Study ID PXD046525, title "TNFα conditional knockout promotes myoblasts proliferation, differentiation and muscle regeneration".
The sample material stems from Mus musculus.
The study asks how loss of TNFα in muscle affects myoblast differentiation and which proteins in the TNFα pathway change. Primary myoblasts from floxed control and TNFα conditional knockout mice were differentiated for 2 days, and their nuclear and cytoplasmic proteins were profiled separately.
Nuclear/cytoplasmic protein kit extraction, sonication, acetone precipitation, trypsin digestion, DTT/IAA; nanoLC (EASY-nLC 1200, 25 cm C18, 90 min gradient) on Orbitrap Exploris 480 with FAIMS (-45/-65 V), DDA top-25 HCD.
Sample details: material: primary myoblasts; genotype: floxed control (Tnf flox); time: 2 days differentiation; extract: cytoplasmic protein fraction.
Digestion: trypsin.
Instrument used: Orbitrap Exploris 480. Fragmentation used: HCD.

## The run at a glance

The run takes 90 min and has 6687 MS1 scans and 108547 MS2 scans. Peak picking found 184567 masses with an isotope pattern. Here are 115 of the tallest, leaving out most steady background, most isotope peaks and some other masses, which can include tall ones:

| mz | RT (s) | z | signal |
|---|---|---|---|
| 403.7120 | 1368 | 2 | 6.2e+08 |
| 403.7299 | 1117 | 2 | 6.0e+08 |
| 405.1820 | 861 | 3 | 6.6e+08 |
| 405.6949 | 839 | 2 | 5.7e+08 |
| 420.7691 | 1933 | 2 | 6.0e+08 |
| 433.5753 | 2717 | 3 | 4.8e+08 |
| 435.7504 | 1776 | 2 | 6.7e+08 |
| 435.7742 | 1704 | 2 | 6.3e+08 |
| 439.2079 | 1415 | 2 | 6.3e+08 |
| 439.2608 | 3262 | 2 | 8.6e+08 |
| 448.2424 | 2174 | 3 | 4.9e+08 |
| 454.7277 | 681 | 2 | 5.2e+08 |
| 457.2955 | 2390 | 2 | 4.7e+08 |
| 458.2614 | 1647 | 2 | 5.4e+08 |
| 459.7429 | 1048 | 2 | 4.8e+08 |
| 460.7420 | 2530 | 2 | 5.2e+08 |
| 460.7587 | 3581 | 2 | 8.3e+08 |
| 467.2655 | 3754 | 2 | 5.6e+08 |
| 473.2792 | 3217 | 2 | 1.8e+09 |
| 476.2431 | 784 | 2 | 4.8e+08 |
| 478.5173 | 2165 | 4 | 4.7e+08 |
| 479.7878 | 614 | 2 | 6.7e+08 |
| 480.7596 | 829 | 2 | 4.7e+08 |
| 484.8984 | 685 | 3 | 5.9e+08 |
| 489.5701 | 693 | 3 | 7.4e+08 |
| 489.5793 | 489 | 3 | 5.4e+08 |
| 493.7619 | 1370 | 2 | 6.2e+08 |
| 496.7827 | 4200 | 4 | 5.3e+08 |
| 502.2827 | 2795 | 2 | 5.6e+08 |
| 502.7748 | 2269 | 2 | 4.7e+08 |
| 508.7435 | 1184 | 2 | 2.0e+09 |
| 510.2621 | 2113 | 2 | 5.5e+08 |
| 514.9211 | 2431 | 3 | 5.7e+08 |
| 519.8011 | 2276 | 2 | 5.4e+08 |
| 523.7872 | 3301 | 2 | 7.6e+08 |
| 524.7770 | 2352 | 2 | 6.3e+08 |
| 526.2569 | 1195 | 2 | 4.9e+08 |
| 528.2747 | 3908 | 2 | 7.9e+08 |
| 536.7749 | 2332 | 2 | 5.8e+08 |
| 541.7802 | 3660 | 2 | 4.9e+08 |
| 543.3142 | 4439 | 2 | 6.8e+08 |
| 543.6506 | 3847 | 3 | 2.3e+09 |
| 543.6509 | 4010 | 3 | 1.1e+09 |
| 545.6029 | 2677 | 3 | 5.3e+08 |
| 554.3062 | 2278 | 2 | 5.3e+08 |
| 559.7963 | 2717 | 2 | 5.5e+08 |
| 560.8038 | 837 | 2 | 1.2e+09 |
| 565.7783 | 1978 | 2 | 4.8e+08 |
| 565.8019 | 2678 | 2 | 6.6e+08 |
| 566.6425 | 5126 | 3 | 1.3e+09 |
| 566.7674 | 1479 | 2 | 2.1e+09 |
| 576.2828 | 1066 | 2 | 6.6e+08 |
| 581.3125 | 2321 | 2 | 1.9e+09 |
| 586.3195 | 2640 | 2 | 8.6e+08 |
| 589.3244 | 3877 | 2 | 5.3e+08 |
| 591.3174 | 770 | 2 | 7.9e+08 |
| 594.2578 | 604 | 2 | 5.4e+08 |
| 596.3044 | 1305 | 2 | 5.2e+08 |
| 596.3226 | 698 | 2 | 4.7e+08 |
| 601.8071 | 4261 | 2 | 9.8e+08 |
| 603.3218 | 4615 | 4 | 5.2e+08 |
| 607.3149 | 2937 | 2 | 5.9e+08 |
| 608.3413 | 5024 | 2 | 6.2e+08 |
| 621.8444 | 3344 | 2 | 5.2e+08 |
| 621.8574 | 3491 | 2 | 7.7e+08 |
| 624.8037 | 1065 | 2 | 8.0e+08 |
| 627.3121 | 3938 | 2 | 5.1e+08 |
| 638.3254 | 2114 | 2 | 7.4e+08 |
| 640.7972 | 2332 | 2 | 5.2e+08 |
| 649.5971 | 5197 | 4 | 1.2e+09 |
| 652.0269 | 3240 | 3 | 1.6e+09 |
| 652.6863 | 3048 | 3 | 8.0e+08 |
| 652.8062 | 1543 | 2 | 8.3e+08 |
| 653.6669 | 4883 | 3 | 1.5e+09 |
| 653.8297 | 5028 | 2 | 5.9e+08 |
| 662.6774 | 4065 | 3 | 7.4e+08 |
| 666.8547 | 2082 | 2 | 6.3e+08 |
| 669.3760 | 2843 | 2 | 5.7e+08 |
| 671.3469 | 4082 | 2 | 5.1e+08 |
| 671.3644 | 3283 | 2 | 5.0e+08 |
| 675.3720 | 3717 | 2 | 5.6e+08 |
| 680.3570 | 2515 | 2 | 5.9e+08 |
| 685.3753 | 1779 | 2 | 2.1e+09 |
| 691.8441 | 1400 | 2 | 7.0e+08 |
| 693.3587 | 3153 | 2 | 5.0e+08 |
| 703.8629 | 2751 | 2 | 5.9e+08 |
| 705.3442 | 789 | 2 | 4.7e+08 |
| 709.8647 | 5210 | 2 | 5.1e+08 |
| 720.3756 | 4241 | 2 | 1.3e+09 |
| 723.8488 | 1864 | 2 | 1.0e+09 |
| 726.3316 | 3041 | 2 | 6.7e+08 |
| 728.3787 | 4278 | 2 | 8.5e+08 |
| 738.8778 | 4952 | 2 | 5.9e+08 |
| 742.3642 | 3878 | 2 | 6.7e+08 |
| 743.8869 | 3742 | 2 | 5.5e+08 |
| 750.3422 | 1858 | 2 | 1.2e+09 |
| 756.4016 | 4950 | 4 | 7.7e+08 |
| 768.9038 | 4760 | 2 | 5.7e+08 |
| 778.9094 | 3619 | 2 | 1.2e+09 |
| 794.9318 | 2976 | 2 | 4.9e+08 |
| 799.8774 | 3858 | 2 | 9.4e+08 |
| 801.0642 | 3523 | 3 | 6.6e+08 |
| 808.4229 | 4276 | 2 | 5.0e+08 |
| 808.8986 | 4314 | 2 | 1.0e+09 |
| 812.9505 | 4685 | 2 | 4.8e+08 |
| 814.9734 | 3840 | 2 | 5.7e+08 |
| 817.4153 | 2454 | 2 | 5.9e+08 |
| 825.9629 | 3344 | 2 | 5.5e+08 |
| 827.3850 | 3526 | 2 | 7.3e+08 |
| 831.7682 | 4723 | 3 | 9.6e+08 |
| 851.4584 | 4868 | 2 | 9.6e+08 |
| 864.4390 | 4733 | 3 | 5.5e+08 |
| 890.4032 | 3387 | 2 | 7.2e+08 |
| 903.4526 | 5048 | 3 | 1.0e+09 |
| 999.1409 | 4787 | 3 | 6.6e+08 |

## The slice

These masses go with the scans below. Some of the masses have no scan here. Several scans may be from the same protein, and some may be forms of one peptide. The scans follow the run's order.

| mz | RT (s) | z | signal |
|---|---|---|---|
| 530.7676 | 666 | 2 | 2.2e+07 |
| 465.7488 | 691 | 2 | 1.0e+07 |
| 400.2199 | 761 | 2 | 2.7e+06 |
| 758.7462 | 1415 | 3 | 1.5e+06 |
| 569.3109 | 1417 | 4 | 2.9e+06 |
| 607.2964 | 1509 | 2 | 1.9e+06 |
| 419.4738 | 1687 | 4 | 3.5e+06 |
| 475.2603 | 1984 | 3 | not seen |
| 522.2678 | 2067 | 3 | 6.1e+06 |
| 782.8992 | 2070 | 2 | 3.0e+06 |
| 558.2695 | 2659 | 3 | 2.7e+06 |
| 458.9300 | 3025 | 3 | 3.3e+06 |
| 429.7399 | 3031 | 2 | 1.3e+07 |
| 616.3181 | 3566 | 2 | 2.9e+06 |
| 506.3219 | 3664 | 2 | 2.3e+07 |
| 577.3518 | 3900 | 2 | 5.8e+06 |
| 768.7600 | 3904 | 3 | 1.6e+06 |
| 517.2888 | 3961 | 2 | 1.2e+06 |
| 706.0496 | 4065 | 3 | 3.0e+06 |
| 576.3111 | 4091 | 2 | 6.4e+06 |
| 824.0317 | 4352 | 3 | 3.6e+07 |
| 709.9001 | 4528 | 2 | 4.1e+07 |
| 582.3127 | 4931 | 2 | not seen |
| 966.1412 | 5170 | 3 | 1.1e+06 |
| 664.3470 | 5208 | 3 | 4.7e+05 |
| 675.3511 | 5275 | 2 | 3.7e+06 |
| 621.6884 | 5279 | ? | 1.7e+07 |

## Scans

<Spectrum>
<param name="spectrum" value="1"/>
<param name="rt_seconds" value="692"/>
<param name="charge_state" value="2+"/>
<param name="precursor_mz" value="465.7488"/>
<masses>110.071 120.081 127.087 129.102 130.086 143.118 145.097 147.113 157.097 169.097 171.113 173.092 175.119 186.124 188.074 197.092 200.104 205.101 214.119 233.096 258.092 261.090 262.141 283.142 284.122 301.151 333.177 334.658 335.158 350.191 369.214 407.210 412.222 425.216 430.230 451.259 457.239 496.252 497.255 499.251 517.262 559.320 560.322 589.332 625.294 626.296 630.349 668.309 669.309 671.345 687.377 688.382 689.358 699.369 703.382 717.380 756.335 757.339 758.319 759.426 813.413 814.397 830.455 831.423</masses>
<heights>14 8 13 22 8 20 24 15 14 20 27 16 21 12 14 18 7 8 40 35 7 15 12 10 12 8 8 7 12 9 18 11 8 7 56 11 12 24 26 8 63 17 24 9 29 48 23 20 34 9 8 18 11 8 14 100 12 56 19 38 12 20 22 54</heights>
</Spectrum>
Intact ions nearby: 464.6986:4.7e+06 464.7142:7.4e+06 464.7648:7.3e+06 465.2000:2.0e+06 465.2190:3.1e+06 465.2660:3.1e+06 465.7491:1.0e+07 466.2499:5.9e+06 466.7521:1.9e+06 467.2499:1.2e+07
Ion assignments: y1 147.113 | y2 262.141 | y3 333.177 | y4 430.230 | y5 517.262 | y6 630.349 | y7 717.380 | y8 831.423 | b2 214.119 | b3 301.151 | y1-18 129.102 | y1-17 130.086 | y4-18 412.222 | y5-18 499.251 | y7-18 699.369 | y7-18(2+) 350.191 | y8-18 813.413 | y8-17 814.397 | y8-18(2+) 407.210 | b2-17 197.092 | b3-18 283.142 | b3-17 284.122 | a2 186.124 | parent-17(2+) 457.239 | int(PA) 169.097 | int(LSPA) 369.214
Call: VNSLSPADK [99%]
Protein: Presequence protease, mitochondrial (Pitrm1, Q8K411)
Likely also present: ATMEAYSR, charge 2, m/z 464.71; its peaks: b2 173.092 | y1 175.119 | y3 425.216 | y4 496.252 | y5 625.294 | y6 756.335

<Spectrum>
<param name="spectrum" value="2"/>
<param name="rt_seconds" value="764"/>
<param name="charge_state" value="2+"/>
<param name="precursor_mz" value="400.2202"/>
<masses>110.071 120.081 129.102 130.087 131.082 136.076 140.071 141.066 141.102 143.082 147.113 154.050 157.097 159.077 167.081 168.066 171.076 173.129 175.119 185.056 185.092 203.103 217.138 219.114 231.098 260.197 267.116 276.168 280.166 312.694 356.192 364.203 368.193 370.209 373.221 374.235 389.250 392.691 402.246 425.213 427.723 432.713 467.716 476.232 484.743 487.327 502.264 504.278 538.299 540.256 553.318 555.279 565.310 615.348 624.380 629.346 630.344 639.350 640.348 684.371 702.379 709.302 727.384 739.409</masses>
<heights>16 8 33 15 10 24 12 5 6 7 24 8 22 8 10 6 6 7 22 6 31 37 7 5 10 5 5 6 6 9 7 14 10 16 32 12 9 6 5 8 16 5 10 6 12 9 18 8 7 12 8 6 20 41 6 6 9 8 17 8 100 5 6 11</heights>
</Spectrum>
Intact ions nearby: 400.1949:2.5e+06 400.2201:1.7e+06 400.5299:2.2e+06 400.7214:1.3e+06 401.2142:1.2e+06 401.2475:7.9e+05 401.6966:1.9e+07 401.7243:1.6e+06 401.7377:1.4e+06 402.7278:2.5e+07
Ion assignments: y1 175.119 | y2 276.168 | y3 373.221 | y4 502.264 | y5 615.348 | y6 702.379 | b2 185.092 | y3-17 356.192 | y6-18 684.371 | b2-18 167.081 | b3-18 280.166 | a2 157.097
Call: PSLEPTR [99%]
Protein: [Pyruvate dehydrogenase (acetyl-transferring)] kinase isozyme 3, mitochondrial (Pdk3, Q922H2)

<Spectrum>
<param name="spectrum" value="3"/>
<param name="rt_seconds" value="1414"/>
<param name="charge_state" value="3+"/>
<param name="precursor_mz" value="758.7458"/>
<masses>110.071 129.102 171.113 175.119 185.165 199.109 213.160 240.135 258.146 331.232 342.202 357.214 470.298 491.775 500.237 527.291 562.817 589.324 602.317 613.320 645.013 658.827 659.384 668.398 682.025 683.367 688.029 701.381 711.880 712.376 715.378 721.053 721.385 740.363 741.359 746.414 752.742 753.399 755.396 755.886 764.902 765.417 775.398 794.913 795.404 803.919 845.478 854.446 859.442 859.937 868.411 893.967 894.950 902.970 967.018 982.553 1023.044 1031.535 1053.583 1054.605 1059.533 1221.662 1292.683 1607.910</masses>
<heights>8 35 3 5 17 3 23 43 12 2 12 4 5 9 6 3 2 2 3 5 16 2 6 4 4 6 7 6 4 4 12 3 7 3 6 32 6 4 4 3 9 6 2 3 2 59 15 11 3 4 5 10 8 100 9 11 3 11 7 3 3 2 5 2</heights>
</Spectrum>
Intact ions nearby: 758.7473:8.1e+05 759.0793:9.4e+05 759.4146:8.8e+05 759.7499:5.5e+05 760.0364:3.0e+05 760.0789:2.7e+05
Ion assignments: y1 175.119 | y6 659.384 | y7 746.414 | y8 845.478 | y9 982.553 | y9(2+) 491.775 | y10 1053.583 | y10(2+) 527.291 | y11(2+) 562.817 | y14(2+) 683.367 | y15(2+) 711.880 | y16(2+) 755.396 | y17(2+) 803.919 | y18(2+) 854.446 | y19(2+) 902.970 | y20(2+) 967.018 | y20(3+) 645.013 | y21(2+) 1031.535 | y21(3+) 688.029 | y22(3+) 721.053 | b2 213.160 | b3 342.202 | b4 470.298 | b6 668.398 | b13 1221.662 | b14 1292.683 | b15(2+) 715.378 | b16(2+) 764.902 | y17-18(2+) 794.913 | y17-17(2+) 795.404 | y19-18(2+) 893.967 | b13-18(2+) 602.317 | a2 185.165 | parent-18(3+) 752.742 | int(PT-28) 171.113 | int(PT) 199.109 | int(EK-18) 240.135 | int(EK) 258.146 | int(VEK) 357.214 | Imm-H 110.071 | y15(2+) iso1 712.376 | y22(3+) iso1 721.385
Call: IVEKPTPSGPSGAAHVSGSQIVR [99%]
Protein: Presequence protease, mitochondrial (Pitrm1, Q8K411)

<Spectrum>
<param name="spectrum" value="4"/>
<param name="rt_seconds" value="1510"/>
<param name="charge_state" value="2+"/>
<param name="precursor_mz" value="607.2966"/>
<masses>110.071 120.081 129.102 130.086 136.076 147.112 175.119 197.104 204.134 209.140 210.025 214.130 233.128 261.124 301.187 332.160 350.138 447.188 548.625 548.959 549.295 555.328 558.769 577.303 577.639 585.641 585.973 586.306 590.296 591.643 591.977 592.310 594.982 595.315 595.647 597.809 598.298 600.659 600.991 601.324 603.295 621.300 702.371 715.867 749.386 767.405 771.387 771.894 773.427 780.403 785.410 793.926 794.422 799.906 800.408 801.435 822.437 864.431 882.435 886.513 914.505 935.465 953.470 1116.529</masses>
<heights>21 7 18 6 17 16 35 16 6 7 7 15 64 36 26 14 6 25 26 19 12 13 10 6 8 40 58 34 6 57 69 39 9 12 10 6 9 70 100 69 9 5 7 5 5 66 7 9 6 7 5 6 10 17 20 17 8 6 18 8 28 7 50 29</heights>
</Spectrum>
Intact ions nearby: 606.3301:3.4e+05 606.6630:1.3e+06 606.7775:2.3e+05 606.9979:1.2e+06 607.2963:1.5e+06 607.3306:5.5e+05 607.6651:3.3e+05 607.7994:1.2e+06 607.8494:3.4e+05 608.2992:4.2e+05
Ion assignments: y1 147.112 | y5 555.328 | y7 767.405 | y8 882.435 | y9 953.470 | y10 1116.529 | y10(2+) 558.769 | b2 261.124 | b3 332.160 | b4 447.188 | y1-18 129.102 | y1-17 130.086 | y7-18 749.386 | y8-18 864.431 | y9-18 935.465 | a2 233.128 | parent-18(2+) 598.298 | int(PDHASL) 621.300 | Imm-H 110.071 | Imm-Y 136.076
Call: PYADPDHASLK [99%]
Protein: Presequence protease, mitochondrial (Pitrm1, Q8K411)

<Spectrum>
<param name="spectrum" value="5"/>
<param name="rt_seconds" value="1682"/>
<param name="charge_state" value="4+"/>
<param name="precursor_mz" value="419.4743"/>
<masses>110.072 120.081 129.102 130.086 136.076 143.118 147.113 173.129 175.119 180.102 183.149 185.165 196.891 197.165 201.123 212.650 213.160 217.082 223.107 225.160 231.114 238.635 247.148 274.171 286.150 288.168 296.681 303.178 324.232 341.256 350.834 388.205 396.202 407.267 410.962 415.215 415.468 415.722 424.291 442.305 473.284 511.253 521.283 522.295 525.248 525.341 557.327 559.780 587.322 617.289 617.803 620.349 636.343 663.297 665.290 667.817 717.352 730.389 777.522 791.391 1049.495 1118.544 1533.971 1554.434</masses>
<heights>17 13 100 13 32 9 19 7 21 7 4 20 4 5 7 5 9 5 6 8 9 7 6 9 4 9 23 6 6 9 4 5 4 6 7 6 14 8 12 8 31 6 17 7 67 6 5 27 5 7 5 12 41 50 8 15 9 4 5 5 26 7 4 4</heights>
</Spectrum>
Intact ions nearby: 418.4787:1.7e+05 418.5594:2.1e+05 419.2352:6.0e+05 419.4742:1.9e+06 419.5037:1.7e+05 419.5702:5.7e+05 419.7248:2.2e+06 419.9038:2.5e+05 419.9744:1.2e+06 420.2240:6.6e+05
Ion assignments: y1 147.113 | y5 663.297 | y6 791.391 | y6(2+) 396.202 | y8(2+) 511.253 | y9 1118.544 | y9(2+) 559.780 | y10(2+) 617.289 | y11(2+) 667.817 | y12(2+) 717.352 | b3 341.256 | b4 442.305 | b5 557.327 | y1-18 129.102 | y1-17 130.086 | y3-18 388.205 | b2-17 225.160 | b3-17 324.232 | b4-18 424.291 | b4-18(2+) 212.650 | parent-17(4+) 415.215 | Imm-F 120.081
Call: KLVTDPT(-h2o)FKPC(cam)QMK [85%]
Protein: Presequence protease, mitochondrial (Pitrm1, Q8K411)

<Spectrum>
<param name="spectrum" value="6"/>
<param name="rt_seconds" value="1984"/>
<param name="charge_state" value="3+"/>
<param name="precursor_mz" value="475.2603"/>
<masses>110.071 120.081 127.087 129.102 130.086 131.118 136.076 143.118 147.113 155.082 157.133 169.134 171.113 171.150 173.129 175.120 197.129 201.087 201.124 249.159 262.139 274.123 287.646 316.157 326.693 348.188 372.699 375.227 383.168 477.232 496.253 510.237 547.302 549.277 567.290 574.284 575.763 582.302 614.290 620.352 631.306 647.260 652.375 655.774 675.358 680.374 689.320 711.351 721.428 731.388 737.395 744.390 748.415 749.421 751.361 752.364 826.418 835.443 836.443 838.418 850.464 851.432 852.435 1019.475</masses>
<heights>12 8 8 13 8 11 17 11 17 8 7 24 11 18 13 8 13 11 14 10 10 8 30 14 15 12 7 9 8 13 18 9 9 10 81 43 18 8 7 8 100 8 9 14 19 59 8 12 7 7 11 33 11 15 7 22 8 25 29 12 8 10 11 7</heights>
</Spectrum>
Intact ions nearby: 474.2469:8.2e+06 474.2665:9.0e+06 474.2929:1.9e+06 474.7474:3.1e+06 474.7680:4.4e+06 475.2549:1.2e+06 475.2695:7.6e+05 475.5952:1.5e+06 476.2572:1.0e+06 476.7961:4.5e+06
Ion assignments: y1 147.113 | y3 348.188 | y4 477.232 | y5 574.284 | y5(2+) 287.646 | y6 631.306 | y6(2+) 316.157 | y7 744.390 | y7(2+) 372.699 | b4 383.168 | b5 496.253 | b6 567.290 | b7 680.374 | y1-18 129.102 | y1-17 130.086 | b6-18 549.277 | a7 652.375 | int(GP-28) 127.087 | int(GL-28) 143.118 | int(GP) 155.082 | int(GL) 171.113 | Imm-H 110.071
Call: STHGLAILGPENSK [90%]
Protein: Presequence protease, mitochondrial (Pitrm1, Q8K411)

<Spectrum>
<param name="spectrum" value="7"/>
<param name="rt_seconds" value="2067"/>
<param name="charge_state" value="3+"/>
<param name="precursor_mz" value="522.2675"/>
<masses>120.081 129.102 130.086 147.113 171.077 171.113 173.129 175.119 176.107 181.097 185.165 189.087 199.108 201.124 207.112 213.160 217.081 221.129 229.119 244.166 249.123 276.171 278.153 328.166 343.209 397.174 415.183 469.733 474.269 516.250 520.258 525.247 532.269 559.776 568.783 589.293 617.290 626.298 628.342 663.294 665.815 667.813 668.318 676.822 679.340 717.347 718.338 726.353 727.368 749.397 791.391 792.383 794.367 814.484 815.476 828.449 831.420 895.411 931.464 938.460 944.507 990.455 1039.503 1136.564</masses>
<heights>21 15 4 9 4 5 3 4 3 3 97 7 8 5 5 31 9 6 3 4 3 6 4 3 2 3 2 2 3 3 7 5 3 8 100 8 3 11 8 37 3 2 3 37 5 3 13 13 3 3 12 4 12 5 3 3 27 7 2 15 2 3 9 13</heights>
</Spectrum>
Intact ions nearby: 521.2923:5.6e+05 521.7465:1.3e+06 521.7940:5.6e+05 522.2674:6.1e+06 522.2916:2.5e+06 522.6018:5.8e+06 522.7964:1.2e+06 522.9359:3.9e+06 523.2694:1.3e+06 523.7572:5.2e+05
Relative to scan 5, the neutral mass is about 110.09 Da lighter. The peaks in common include scan 5's y1, y5 and y6.
Ion assignments: y1 147.113 | y2 278.153 | y5 663.294 | y6 791.391 | y7 938.460 | y7(2+) 469.733 | y8 1039.503 | y8(2+) 520.258 | y9 1136.564 | y9(2+) 568.783 | y10(2+) 626.298 | y11(2+) 676.822 | y12(2+) 726.353 | b2 213.160 | y1-18 129.102 | y1-17 130.086 | y9-18(2+) 559.776 | y10-18(2+) 617.290 | y11-18(2+) 667.813 | y12-18(2+) 717.347 | a2 185.165 | int(PT-28) 171.113 | int(VT-28) 173.129 | int(PT-18) 181.097 | int(TD-28) 189.087 | int(PT) 199.108 | int(VT) 201.124 | int(TD) 217.081 | int(TF-28) 221.129 | int(TF) 249.123 | int(FK) 276.171 | int(TDPT) 415.183 | int(PTFK) 474.269 | Imm-F 120.081 | y11-18(2+) iso1 668.318
Call: LVTDPTFKPC(cam)QMK [99%]
Protein: Presequence protease, mitochondrial (Pitrm1, Q8K411)

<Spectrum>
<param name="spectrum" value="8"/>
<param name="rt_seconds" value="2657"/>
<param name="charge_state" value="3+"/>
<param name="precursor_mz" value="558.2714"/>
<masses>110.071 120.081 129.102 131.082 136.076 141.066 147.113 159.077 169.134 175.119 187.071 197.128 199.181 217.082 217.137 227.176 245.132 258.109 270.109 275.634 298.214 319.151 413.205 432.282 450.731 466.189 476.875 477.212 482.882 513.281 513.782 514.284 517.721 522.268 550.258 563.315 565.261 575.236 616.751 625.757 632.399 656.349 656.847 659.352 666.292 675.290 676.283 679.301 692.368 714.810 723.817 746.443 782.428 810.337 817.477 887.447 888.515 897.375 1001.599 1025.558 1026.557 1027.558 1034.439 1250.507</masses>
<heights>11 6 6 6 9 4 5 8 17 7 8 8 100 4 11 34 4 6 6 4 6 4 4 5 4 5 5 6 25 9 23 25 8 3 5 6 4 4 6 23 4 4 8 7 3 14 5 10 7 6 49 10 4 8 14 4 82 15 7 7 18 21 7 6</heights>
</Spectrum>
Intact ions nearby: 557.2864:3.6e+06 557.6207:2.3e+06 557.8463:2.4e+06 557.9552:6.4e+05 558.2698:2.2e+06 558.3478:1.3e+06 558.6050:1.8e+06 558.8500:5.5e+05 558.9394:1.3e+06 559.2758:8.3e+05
Ion assignments: y1 175.119 | y3 466.189 | y4 565.261 | y5 679.301 | y6 810.337 | y7 897.375 | y8 1034.439 | y8(2+) 517.721 | y9(2+) 575.236 | y10 1250.507 | y10(2+) 625.757 | y11(2+) 675.290 | y12(2+) 723.817 | y12(3+) 482.882 | b2 227.176 | y10-18(2+) 616.751 | y11-18(2+) 666.292 | y12-18(2+) 714.810 | a2 199.181 | int(PV-28) 169.134 | int(PV) 197.128 | int(TD) 217.082 | int(PVTD) 413.205 | int(PVTDH) 550.258 | Imm-H 110.071
Call: LIPVTDHSMNVC(cam)MR [99%]
Protein: Discoidin domain-containing receptor 2 (Ddr2, Q62371)
Likely also present: IIAANSITLAK, charge 2, m/z 557.85; its peaks: y1 147.113 | b3 298.214 | y4 432.282 | y6 632.399 | y7 746.443 | y8 817.477 | y9 888.515 | y10 1001.599

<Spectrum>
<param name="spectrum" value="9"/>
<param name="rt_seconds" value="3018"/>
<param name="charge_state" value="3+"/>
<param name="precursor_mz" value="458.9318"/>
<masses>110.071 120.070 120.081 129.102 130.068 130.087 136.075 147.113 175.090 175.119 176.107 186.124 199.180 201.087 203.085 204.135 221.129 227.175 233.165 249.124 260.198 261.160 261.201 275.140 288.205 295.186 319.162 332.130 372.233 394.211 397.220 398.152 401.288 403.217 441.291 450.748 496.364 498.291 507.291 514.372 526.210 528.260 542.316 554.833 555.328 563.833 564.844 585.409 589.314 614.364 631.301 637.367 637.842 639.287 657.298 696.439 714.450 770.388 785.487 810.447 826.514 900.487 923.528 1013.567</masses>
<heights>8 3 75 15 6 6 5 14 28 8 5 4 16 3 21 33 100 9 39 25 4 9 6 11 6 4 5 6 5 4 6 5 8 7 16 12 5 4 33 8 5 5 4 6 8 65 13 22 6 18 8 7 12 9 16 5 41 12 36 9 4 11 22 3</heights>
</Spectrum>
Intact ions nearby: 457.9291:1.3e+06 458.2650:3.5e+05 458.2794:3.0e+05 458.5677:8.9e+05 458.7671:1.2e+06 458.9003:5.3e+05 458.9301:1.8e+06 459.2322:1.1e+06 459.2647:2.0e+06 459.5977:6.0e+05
Ion assignments: y1 147.113 | y2 204.135 | y3 319.162 | y6 631.301 | y7(2+) 394.211 | y8 900.487 | y8(2+) 450.748 | y9 1013.567 | y9(2+) 507.291 | y10(2+) 563.833 | y11(2+) 637.367 | b2 249.124 | y1-18 129.102 | y1-17 130.087 | y2-18 186.124 | y9-18(2+) 498.291 | y10-18(2+) 554.833 | a2 221.129 | int(LL-28) 199.180 | int(LL) 227.175 | int(FL-28) 233.165 | int(FL) 261.160 | int(LLLR) 496.364 | Imm-F 120.081
Call: TFLLLRPQSN(deam)GK [99%]
Protein: Mevalonate kinase (Mvk, Q9R008)

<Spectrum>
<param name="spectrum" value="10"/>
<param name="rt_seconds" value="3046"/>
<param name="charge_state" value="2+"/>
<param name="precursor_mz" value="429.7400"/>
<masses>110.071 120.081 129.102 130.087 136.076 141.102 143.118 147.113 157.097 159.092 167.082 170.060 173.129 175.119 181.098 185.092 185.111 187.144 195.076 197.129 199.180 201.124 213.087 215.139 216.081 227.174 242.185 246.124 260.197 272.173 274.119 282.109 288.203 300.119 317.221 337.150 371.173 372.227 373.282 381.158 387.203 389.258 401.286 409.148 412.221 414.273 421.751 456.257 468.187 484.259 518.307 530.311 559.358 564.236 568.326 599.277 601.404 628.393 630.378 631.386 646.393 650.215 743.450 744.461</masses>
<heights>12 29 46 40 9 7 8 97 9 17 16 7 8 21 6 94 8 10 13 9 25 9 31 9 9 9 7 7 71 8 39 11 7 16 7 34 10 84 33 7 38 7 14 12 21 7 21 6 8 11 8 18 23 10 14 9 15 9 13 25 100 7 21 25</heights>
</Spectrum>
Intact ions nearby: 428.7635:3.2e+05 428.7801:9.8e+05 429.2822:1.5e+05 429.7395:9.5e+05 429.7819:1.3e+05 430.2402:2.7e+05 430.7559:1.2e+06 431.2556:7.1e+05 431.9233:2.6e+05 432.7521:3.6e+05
Ion assignments: y1 147.113 | y2 260.197 | y3 373.282 | y4 559.358 | y5 646.393 | y6 743.450 | y6(2+) 372.227 | b2 213.087 | b3 300.119 | b5 599.277 | y1-18 129.102 | y1-17 130.087 | y2-18 242.185 | b2-18 195.076 | b3-18 282.109 | b4-18 468.187 | a2 185.092 | int(II-28) 199.180 | int(II) 227.174 | int(SW-28) 246.124 | int(SW) 274.119 | int(PSW) 371.173 | int(SWI) 387.203 | int(PSWI) 484.259 | Imm-W 159.092
Call: DPSWIIK [99%]
Protein: Presequence protease, mitochondrial (Pitrm1, Q8K411)

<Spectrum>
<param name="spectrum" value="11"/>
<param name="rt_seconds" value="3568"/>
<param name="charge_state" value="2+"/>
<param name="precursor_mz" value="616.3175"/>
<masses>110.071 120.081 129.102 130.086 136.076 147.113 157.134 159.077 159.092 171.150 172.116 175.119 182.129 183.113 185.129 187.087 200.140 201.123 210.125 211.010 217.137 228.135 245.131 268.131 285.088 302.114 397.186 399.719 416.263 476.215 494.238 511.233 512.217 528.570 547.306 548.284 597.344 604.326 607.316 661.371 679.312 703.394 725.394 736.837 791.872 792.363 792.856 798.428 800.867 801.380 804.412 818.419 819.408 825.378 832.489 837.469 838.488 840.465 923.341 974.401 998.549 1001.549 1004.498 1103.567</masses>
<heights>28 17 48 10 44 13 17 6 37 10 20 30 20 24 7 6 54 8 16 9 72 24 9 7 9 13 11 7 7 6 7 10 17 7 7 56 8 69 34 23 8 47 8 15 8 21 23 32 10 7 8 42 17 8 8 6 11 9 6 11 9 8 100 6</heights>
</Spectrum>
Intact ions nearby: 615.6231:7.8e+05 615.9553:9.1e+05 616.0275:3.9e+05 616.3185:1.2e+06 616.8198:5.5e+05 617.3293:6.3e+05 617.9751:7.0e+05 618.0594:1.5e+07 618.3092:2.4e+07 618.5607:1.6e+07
Ion assignments: y1 175.119 | y3 416.263 | y4 547.306 | y5 604.326 | y6 703.394 | y7 818.419 | y8 1004.498 | y9 1103.567 | b2 228.135 | y8-17(2+) 494.238 | b2-18 210.125 | b3-17 397.186 | b4-18 511.233 | b4-17 512.217 | a2 200.140 | parent-18(2+) 607.316 | int(WD) 302.114 | Imm-W 159.092
Call: QVWDVGMLQR [99%]
Protein: Mevalonate kinase (Mvk, Q9R008)
Likely also present: MLQDDEDTVHLPFER, charge 3, m/z 615.62; its peaks: b2 245.131 | y4 548.284 | y5 661.371 | y6 798.428 | y8 998.549

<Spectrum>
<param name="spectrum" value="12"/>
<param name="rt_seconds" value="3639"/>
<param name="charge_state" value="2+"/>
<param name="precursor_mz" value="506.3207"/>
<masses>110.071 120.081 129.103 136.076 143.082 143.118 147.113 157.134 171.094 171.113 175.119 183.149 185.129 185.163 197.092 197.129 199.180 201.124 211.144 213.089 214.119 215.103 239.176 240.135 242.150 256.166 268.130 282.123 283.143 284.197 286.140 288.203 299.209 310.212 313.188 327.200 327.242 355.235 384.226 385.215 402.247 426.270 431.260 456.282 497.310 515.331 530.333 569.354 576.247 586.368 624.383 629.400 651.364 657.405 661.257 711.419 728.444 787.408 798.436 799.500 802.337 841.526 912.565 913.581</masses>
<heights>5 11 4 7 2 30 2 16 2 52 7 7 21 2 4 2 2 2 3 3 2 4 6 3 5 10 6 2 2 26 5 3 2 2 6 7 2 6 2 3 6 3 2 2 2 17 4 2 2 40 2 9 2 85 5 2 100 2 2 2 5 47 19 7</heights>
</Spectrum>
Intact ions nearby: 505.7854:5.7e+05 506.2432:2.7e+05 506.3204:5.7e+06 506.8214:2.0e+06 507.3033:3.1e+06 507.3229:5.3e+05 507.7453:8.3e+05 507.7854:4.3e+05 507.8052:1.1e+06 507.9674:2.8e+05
Ion assignments: y1 175.119 | y2 288.203 | y3 402.247 | y4 515.331 | y5 586.368 | y6 657.405 | y7 728.444 | y8 841.526 | y9 912.565 | b2 171.113 | b3 284.197 | b4 355.235 | b5 426.270 | b6 497.310 | y7-17 711.419 | a2 143.118 | a4 327.242 | int(AA) 143.082 | int(AL-28) 157.134 | int(AL) 185.129 | int(AAA) 214.119 | int(ALA) 256.166 | int(ALAA) 327.200
Call: VALAAALNLR [99%]
Protein: Mevalonate kinase (Mvk, Q9R008)

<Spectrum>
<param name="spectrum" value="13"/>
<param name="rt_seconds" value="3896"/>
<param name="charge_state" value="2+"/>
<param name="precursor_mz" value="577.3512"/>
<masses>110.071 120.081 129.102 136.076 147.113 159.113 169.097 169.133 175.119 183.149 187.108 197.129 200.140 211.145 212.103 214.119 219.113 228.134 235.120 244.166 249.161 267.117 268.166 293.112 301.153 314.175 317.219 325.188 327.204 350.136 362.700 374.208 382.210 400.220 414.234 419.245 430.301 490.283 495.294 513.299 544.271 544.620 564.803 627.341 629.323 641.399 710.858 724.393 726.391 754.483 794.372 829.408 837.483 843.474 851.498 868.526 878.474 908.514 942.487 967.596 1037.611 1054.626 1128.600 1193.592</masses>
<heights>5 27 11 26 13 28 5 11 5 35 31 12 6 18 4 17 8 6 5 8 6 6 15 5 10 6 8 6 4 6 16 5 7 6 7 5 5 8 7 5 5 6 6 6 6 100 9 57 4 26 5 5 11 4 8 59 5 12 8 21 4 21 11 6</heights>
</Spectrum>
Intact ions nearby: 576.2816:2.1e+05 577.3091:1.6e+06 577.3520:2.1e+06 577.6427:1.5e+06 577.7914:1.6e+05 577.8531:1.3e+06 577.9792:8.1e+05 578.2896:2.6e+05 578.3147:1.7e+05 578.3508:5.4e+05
Ion assignments: y1 147.113 | y3 317.219 | y4 430.301 | y6 641.399 | y7 754.483 | y8 868.526 | y9 967.596 | y10 1054.626 | b2 187.108 | b4 400.220 | b5 513.299 | b7 724.393 | b8 837.483 | y1-18 129.102 | y8-17 851.498 | b2-18 169.097 | b3-18 268.166 | b4-18 382.210 | b5-18 495.294 | a2 159.113 | int(LP-28) 183.149 | int(NL-28) 200.140 | int(LP) 211.145 | int(PN) 212.103 | int(VN) 214.119 | int(NL) 228.134 | int(SVN) 301.153 | int(NLP) 325.188 | int(VNL) 327.204 | int(SVNL) 414.234
Call: VSVNLPNIGIK [99%]
Protein: Mevalonate kinase (Mvk, Q9R008)

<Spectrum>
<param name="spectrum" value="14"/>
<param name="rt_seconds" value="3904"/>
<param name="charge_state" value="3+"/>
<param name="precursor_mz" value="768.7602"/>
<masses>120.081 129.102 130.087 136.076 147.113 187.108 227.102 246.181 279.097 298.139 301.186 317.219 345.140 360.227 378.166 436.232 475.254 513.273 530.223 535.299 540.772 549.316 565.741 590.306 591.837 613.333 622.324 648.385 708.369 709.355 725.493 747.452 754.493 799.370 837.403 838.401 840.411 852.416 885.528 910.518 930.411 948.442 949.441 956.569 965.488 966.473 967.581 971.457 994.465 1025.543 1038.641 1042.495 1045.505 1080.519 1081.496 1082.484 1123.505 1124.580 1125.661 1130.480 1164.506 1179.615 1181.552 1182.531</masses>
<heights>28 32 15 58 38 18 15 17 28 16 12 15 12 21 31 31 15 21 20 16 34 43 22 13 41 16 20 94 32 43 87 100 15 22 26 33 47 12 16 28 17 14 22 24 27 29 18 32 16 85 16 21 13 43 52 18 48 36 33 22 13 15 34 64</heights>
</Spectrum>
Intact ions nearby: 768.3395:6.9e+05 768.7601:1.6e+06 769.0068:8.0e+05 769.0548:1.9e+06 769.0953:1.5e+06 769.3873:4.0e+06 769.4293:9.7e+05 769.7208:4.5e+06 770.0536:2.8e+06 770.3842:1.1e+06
Ion assignments: y1 147.113 | y2 246.181 | y3 317.219 | y7 725.493 | y10 1038.641 | y11 1125.661 | b7 852.416 | b9(2+) 540.772 | b10 1179.615 | b10(2+) 590.306 | y1-18 129.102 | y1-17 130.087 | Imm-F 120.081
Call: FKDKDFALDVSANQPVLVAVK [90%]
Protein: Discoidin domain-containing receptor 2 (Ddr2, Q62371)
Likely also present: GAHGIIVVYDVTDQESFNNVK, charge 3, m/z 769.05; its peaks: y3 360.227 | b5 436.232 | b6 549.316 | b7 648.385 | y6 708.369 | b8 747.452 | b9 910.518 | b10 1025.543 | y10 1181.552

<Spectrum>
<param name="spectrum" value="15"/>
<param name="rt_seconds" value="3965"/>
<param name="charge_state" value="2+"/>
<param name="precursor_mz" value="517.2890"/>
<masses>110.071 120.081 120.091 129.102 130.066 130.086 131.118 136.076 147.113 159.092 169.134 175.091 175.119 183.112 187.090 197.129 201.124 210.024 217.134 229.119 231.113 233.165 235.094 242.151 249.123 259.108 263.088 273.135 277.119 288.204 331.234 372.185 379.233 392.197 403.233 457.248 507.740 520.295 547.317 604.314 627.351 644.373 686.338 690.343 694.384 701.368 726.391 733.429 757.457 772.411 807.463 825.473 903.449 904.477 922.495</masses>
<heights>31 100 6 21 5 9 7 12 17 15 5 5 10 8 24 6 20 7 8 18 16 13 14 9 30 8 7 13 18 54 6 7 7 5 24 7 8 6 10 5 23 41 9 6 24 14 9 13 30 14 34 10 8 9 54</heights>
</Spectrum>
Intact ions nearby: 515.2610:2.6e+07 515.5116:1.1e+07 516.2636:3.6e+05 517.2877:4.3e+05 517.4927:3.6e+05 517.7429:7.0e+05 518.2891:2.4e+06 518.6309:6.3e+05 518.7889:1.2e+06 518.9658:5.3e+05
Ion assignments: y1 175.119 | y2 288.204 | y3 403.233 | y5 644.373 | y6 757.457 | y6(2+) 379.233 | b2 277.119 | y5-17 627.351 | b2-18 259.108 | a2 249.123 | Imm-F 120.081
Call: EFLQIDLR [95%]
Protein: Discoidin domain-containing receptor 2 (Ddr2, Q62371)
Likely also present: MMAPFFYK, charge 2, m/z 517.75; its peaks: y1 147.113 | b2 263.088 | y3 457.248 | y4 604.314 | y5 701.368 | y7 903.449

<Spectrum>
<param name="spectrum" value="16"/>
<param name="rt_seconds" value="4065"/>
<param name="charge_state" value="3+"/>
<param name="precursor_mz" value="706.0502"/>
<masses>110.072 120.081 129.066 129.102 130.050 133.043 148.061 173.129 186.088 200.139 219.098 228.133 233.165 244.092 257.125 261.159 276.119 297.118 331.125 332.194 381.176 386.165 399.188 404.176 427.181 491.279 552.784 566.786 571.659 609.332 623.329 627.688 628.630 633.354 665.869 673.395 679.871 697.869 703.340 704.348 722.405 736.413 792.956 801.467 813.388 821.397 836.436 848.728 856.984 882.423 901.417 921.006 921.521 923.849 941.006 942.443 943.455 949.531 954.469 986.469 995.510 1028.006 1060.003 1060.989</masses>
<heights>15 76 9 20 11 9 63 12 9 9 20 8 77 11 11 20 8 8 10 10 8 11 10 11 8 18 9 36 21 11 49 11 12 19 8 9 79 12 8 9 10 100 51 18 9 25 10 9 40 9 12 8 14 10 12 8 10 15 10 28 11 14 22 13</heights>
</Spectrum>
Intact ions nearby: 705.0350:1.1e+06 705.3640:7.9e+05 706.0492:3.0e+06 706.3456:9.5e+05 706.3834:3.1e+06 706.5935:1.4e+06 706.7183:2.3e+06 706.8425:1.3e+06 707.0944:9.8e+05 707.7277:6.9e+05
Ion assignments: y1 148.061 | y2 219.098 | y3 276.119 | y4 404.176 | b7 882.423 | b8 995.510 | b9(2+) 566.786 | b10(2+) 623.329 | b11(2+) 679.871 | b12(2+) 736.413 | b13(2+) 792.956 | b14(2+) 856.984 | b15(2+) 921.006 | b16(2+) 949.531 | y1-18 130.050 | y4-18 386.165 | b16-17(2+) 941.006 | int(GA) 129.066 | int(QG) 186.088 | int(QQ) 257.125 | Imm-H 110.072 | Imm-F 120.081
Call: HRPSFQEIHLLLLQQGAE [99%]
Protein: Discoidin domain-containing receptor 2 (Ddr2, Q62371)

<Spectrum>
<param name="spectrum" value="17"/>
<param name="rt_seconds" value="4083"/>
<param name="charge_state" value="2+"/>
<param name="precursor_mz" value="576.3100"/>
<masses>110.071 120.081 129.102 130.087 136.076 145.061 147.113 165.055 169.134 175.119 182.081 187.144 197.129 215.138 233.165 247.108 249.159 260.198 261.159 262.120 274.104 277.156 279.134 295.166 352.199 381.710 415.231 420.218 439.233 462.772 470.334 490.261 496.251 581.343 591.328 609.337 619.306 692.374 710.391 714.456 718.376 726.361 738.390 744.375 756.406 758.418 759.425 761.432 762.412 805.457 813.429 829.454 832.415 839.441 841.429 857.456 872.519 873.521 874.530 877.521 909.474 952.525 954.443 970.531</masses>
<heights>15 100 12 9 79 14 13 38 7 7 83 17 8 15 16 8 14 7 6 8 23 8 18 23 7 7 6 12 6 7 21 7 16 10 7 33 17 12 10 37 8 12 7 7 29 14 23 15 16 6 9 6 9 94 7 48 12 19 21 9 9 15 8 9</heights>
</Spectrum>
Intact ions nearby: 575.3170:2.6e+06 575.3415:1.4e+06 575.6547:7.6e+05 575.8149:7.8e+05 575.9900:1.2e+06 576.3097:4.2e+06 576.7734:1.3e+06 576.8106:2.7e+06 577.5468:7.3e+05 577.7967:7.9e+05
Ion assignments: y1 182.081 | y2 295.166 | b2 215.138 | b3 352.199 | b4 439.233 | b5 496.251 | b6 609.337 | b7 756.406 | b8 857.456 | b9 970.531 | y2-18 277.156 | b2-18 197.129 | b6-18 591.328 | b7-18 738.390 | b8-18 839.441 | b9-18 952.525 | a2 187.144 | a6 581.343 | a8 829.454 | int(SG) 145.061 | int(IF-28) 233.165 | int(IF) 261.159 | Imm-H 110.071 | Imm-F 120.081 | Imm-Y 136.076
Call: LTHSGIFTLY [99%]
Protein: Presequence protease, mitochondrial (Pitrm1, Q8K411)

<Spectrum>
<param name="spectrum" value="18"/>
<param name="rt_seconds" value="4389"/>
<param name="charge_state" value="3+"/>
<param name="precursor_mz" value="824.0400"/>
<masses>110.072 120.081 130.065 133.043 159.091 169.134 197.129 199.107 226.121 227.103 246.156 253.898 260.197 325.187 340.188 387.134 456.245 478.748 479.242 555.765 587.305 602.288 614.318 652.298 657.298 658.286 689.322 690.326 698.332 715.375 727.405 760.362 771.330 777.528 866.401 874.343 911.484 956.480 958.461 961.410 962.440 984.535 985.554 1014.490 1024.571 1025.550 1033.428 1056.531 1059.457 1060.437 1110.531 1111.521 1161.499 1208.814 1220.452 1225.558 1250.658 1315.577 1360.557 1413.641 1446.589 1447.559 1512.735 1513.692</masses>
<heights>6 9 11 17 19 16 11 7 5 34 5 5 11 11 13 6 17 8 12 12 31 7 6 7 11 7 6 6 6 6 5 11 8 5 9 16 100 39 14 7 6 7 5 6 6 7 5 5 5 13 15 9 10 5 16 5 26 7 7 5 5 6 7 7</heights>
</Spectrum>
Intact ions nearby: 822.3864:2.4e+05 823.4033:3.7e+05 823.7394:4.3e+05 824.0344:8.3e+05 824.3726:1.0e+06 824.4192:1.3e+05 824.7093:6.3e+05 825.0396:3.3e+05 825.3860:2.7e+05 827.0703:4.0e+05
Ion assignments: y2 260.197 | y5 587.305 | y8 911.484 | y8(2+) 456.245 | y9 1024.571 | y11 1250.658 | b9 874.343 | b11 1220.452 | y6-17 698.332 | int(PVQ) 325.187 | int(PEI) 340.188 | int(C(cam)PE) 387.134 | int(PVQPDD) 652.298 | Imm-C(cam) 133.043 | Imm-W 159.091
Call: LDSEEGDGAWC(cam)PEIPVQPDDLK [90%]
Protein: Discoidin domain-containing receptor 2 (Ddr2, Q62371)

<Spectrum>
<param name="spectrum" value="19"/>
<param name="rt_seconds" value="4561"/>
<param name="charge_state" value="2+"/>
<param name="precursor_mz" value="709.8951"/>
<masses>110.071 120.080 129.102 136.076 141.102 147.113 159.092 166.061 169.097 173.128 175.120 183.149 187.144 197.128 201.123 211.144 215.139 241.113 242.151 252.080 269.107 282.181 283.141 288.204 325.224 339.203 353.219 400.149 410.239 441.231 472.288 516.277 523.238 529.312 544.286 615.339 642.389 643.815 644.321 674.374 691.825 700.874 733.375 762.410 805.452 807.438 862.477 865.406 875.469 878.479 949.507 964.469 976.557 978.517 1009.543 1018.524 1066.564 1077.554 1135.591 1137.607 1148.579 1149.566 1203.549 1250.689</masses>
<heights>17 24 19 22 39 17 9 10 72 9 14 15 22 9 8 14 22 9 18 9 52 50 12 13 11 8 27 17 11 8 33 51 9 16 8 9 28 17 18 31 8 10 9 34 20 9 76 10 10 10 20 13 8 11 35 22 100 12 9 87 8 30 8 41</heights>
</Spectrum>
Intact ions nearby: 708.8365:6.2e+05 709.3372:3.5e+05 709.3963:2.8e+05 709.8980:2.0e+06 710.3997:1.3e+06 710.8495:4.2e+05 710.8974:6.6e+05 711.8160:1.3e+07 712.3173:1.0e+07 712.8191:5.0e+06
Ion assignments: y1 175.120 | y4 472.288 | y6 642.389 | y7 805.452 | y8 862.477 | y9 1009.543 | y10 1066.564 | y11 1137.607 | y12 1250.689 | y13(2+) 674.374 | b2 169.097 | b3 282.181 | b4 353.219 | b5 410.239 | a2 141.102 | a4 325.224 | int(IS-28) 173.128 | int(PL-28) 183.149 | int(IS) 201.123 | int(PL) 211.144 | int(LAG) 242.151 | int(PLAG) 339.203 | Imm-F 120.080 | Imm-Y 136.076
Call: APLAGFGYGLPISR [99%]
Protein: [Pyruvate dehydrogenase (acetyl-transferring)] kinase isozyme 3, mitochondrial (Pdk3, Q922H2) (or a close relative)

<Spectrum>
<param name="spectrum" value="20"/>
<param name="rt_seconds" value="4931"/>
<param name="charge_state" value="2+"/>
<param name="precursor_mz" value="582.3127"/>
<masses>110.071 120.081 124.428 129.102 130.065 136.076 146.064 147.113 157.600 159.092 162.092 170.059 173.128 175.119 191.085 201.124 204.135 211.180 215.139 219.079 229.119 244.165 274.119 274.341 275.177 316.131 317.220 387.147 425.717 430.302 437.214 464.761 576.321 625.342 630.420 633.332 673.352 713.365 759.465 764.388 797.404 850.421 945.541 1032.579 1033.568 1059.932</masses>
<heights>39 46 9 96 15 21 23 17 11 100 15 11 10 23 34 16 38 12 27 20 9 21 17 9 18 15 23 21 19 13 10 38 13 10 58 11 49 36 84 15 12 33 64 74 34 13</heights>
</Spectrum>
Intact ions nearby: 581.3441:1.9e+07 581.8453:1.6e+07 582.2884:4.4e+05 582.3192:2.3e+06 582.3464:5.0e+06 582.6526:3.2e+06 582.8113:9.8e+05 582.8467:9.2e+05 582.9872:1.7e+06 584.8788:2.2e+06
Ion assignments: y1 147.113 | y2 204.135 | y3 317.220 | y4 430.302 | y6 630.420 | y7 759.465 | y8 945.541 | y9 1032.579 | b2 219.079 | y1-18 129.102 | y8-17(2+) 464.761 | b3-18 387.147 | a2 191.085 | int(SI-28) 173.128 | int(SI) 201.124 | int(SW) 274.119 | int(WE) 316.131 | Imm-W 159.092
Call: MSWESILLGK [99%]
Protein: Discoidin domain-containing receptor 2 (Ddr2, Q62371)

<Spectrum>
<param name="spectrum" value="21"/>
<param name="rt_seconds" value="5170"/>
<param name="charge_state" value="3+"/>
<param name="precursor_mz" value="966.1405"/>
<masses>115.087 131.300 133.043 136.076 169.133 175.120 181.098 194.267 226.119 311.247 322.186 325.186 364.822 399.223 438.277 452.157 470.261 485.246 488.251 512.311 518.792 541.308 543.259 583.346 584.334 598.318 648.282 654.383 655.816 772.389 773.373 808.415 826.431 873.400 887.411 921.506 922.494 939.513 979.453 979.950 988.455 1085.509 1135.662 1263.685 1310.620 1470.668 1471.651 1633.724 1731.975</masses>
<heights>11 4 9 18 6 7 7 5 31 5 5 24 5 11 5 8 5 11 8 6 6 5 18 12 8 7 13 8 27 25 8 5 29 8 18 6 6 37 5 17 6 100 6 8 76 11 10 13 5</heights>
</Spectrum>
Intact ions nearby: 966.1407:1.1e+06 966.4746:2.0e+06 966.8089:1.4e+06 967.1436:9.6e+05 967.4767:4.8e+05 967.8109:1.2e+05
Ion assignments: y1 175.120 | y2 322.186 | y3 485.246 | y6 772.389 | y7 887.411 | y8 988.455 | y9 1085.509 | y9(2+) 543.259 | y11 1310.620 | y11(2+) 655.816 | y12 1470.668 | y13 1633.724 | y16(2+) 979.453 | b4 399.223 | b5 512.311 | b6 583.346 | b7 654.383 | b9 826.431 | b10 939.513 | b13 1263.685 | b9-18 808.415 | b10-18 921.506 | int(PQ) 226.119 | int(PVQ) 325.186 | int(QYC(cam)) 452.157 | int(PVQY) 488.251 | int(PVQYC(cam)) 648.282 | Imm-C(cam) 133.043 | Imm-Y 136.076
Call: LDIGLAAGDIPVQYC(cam)PQPTN(deam)GMVYFR [95%]
Protein: Presequence protease, mitochondrial (Pitrm1, Q8K411)

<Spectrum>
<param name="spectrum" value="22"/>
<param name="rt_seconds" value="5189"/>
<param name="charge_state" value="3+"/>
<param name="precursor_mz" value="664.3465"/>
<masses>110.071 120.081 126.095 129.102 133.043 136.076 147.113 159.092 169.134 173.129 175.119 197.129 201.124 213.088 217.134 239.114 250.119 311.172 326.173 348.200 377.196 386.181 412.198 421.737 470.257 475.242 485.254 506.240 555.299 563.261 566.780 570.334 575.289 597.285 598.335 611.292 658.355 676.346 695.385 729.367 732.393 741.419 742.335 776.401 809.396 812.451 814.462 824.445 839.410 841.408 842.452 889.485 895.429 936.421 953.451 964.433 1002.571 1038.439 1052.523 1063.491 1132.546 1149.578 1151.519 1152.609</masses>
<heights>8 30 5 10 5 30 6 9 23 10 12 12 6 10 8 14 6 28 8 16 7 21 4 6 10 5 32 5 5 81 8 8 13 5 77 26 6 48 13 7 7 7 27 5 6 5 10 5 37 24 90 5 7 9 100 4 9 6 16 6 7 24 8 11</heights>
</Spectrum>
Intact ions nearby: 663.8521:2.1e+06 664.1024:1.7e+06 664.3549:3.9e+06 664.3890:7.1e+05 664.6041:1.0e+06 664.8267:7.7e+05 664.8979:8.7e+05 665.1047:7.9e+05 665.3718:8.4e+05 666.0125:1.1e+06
Ion assignments: y1 175.119 | y3 377.196 | y4 506.240 | y5 563.261 | y6 676.346 | y7 839.410 | y8 953.451 | y9 1052.523 | y10 1149.578 | y10(2+) 575.289 | b2 239.114 | b3 386.181 | b4 485.254 | b5 598.335 | b6 695.385 | b6(2+) 348.200 | b7 842.452 | b7(2+) 421.737 | b8(2+) 470.257 | b10 1152.609 | b11(2+) 658.355 | y8-17 936.421 | y10-17 1132.546 | y10-17(2+) 566.780 | b7-18 824.445 | a7 814.462 | int(PV-28) 169.134 | int(PV) 197.129 | int(PVN) 311.172 | Imm-H 110.071 | Imm-F 120.081 | Imm-Y 136.076
Call: THFVLPFPVNYIGECVR [99%]
Protein: Presequence protease, mitochondrial (Pitrm1, Q8K411)

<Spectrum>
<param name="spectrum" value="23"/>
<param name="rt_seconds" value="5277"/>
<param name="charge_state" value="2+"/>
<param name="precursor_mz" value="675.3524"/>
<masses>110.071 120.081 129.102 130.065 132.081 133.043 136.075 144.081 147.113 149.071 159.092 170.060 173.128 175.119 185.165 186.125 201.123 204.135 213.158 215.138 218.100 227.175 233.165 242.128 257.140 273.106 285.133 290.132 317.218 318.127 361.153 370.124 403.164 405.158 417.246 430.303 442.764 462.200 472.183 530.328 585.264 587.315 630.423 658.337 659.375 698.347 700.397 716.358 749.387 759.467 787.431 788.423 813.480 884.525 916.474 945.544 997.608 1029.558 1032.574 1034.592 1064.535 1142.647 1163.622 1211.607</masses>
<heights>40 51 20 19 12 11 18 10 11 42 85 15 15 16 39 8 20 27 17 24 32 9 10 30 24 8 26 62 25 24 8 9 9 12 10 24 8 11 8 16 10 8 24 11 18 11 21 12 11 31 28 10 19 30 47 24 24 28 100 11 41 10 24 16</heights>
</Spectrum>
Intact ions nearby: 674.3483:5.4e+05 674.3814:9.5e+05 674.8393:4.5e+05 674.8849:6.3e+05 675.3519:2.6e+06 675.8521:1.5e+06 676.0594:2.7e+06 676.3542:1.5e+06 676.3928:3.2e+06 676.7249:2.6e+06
Against scan 20, the neutral mass is about 186.08 Da heavier. The peaks in common include that scan's y1, y2, y3, y4, y6, y7, y8 and y9. Moved by the same mass: that scan's b2 to 405.158 (b3 here).
Ion assignments: y1 147.113 | y2 204.135 | y3 317.218 | y4 430.303 | y6 630.423 | y7 759.467 | y8 945.544 | y9 1032.574 | y10 1163.622 | b2 318.127 | b3 405.158 | y1-18 129.102 | y2-18 186.125 | a2 290.132 | int(SWE) 403.164 | Imm-W 159.092
Call: WMSWESILLGK [99%]
Protein: Discoidin domain-containing receptor 2 (Ddr2, Q62371)

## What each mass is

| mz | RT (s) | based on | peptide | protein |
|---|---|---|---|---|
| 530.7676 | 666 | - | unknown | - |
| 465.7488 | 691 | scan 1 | VNSLSPADK | Pitrm1 |
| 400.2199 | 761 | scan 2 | PSLEPTR | Pdk3 |
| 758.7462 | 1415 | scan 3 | IVEKPTPSGPSGAAHVSGSQIVR | Pitrm1 |
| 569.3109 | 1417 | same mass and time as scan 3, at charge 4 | IVEKPTPSGPSGAAHVSGSQIVR | Pitrm1 |
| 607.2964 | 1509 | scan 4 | PYADPDHASLK | Pitrm1 |
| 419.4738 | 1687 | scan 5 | KLVTDPT(-h2o)FKPC(cam)QMK | Pitrm1 |
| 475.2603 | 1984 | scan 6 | STHGLAILGPENSK | Pitrm1 |
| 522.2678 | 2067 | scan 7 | LVTDPTFKPC(cam)QMK | Pitrm1 |
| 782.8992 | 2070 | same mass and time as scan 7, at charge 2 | LVTDPTFKPC(cam)QMK | Pitrm1 |
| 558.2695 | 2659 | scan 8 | LIPVTDHSMNVC(cam)MR | Ddr2 |
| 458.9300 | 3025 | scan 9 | TFLLLRPQSN(deam)GK | Mvk |
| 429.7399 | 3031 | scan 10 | DPSWIIK | Pitrm1 |
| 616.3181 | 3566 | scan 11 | QVWDVGMLQR | Mvk |
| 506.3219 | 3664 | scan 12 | VALAAALNLR | Mvk |
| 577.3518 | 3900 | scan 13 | VSVNLPNIGIK | Mvk |
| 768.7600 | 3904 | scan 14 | FKDKDFALDVSANQPVLVAVK | Ddr2 |
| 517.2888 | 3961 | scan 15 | EFLQIDLR | Ddr2 |
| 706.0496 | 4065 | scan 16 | HRPSFQEIHLLLLQQGAE | Ddr2 |
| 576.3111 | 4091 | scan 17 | LTHSGIFTLY | Pitrm1 |
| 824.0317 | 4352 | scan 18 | LDSEEGDGAWC(cam)PEIPVQPDDLK | Ddr2 |
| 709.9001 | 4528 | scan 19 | APLAGFGYGLPISR | Pdk3 (or a close relative) |
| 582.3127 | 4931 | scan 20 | MSWESILLGK | Ddr2 |
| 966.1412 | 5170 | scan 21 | LDIGLAAGDIPVQYC(cam)PQPTN(deam)GMVYFR | Pitrm1 |
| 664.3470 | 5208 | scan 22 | THFVLPFPVNYIGECVR | Pitrm1 |
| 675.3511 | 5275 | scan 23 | WMSWESILLGK | Ddr2 |
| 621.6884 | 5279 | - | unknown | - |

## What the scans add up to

- Scans 1, 3, 4, 5, 6, 7, 10, 17, 21 and 22: 10 peptides of Presequence protease, mitochondrial (Pitrm1, Q8K411). These scans cover residues 526-534, 574-599, 817-870, 873-883, 911-920, 1013-1026 and 1030-1036 of its 1036 residues.
- Scans 2 and 19: 2 peptides of [Pyruvate dehydrogenase (acetyl-transferring)] kinase isozyme 3, mitochondrial (Pdk3, Q922H2). These scans cover residues 311-317 and 319-332 of its 415 residues. 1 of the peptides could also come from a close relative.
- Scans 8, 14, 15, 16, 18, 20 and 23: 7 peptides of Discoidin domain-containing receptor 2 (Ddr2, Q62371). These scans cover residues 63-92, 166-179, 588-608, 752-762 and 837-854 of its 854 residues.
- Scans 9, 11, 12 and 13: 4 peptides of Mevalonate kinase (Mvk, Q9R008). These scans cover residues 27-69 of its 395 residues.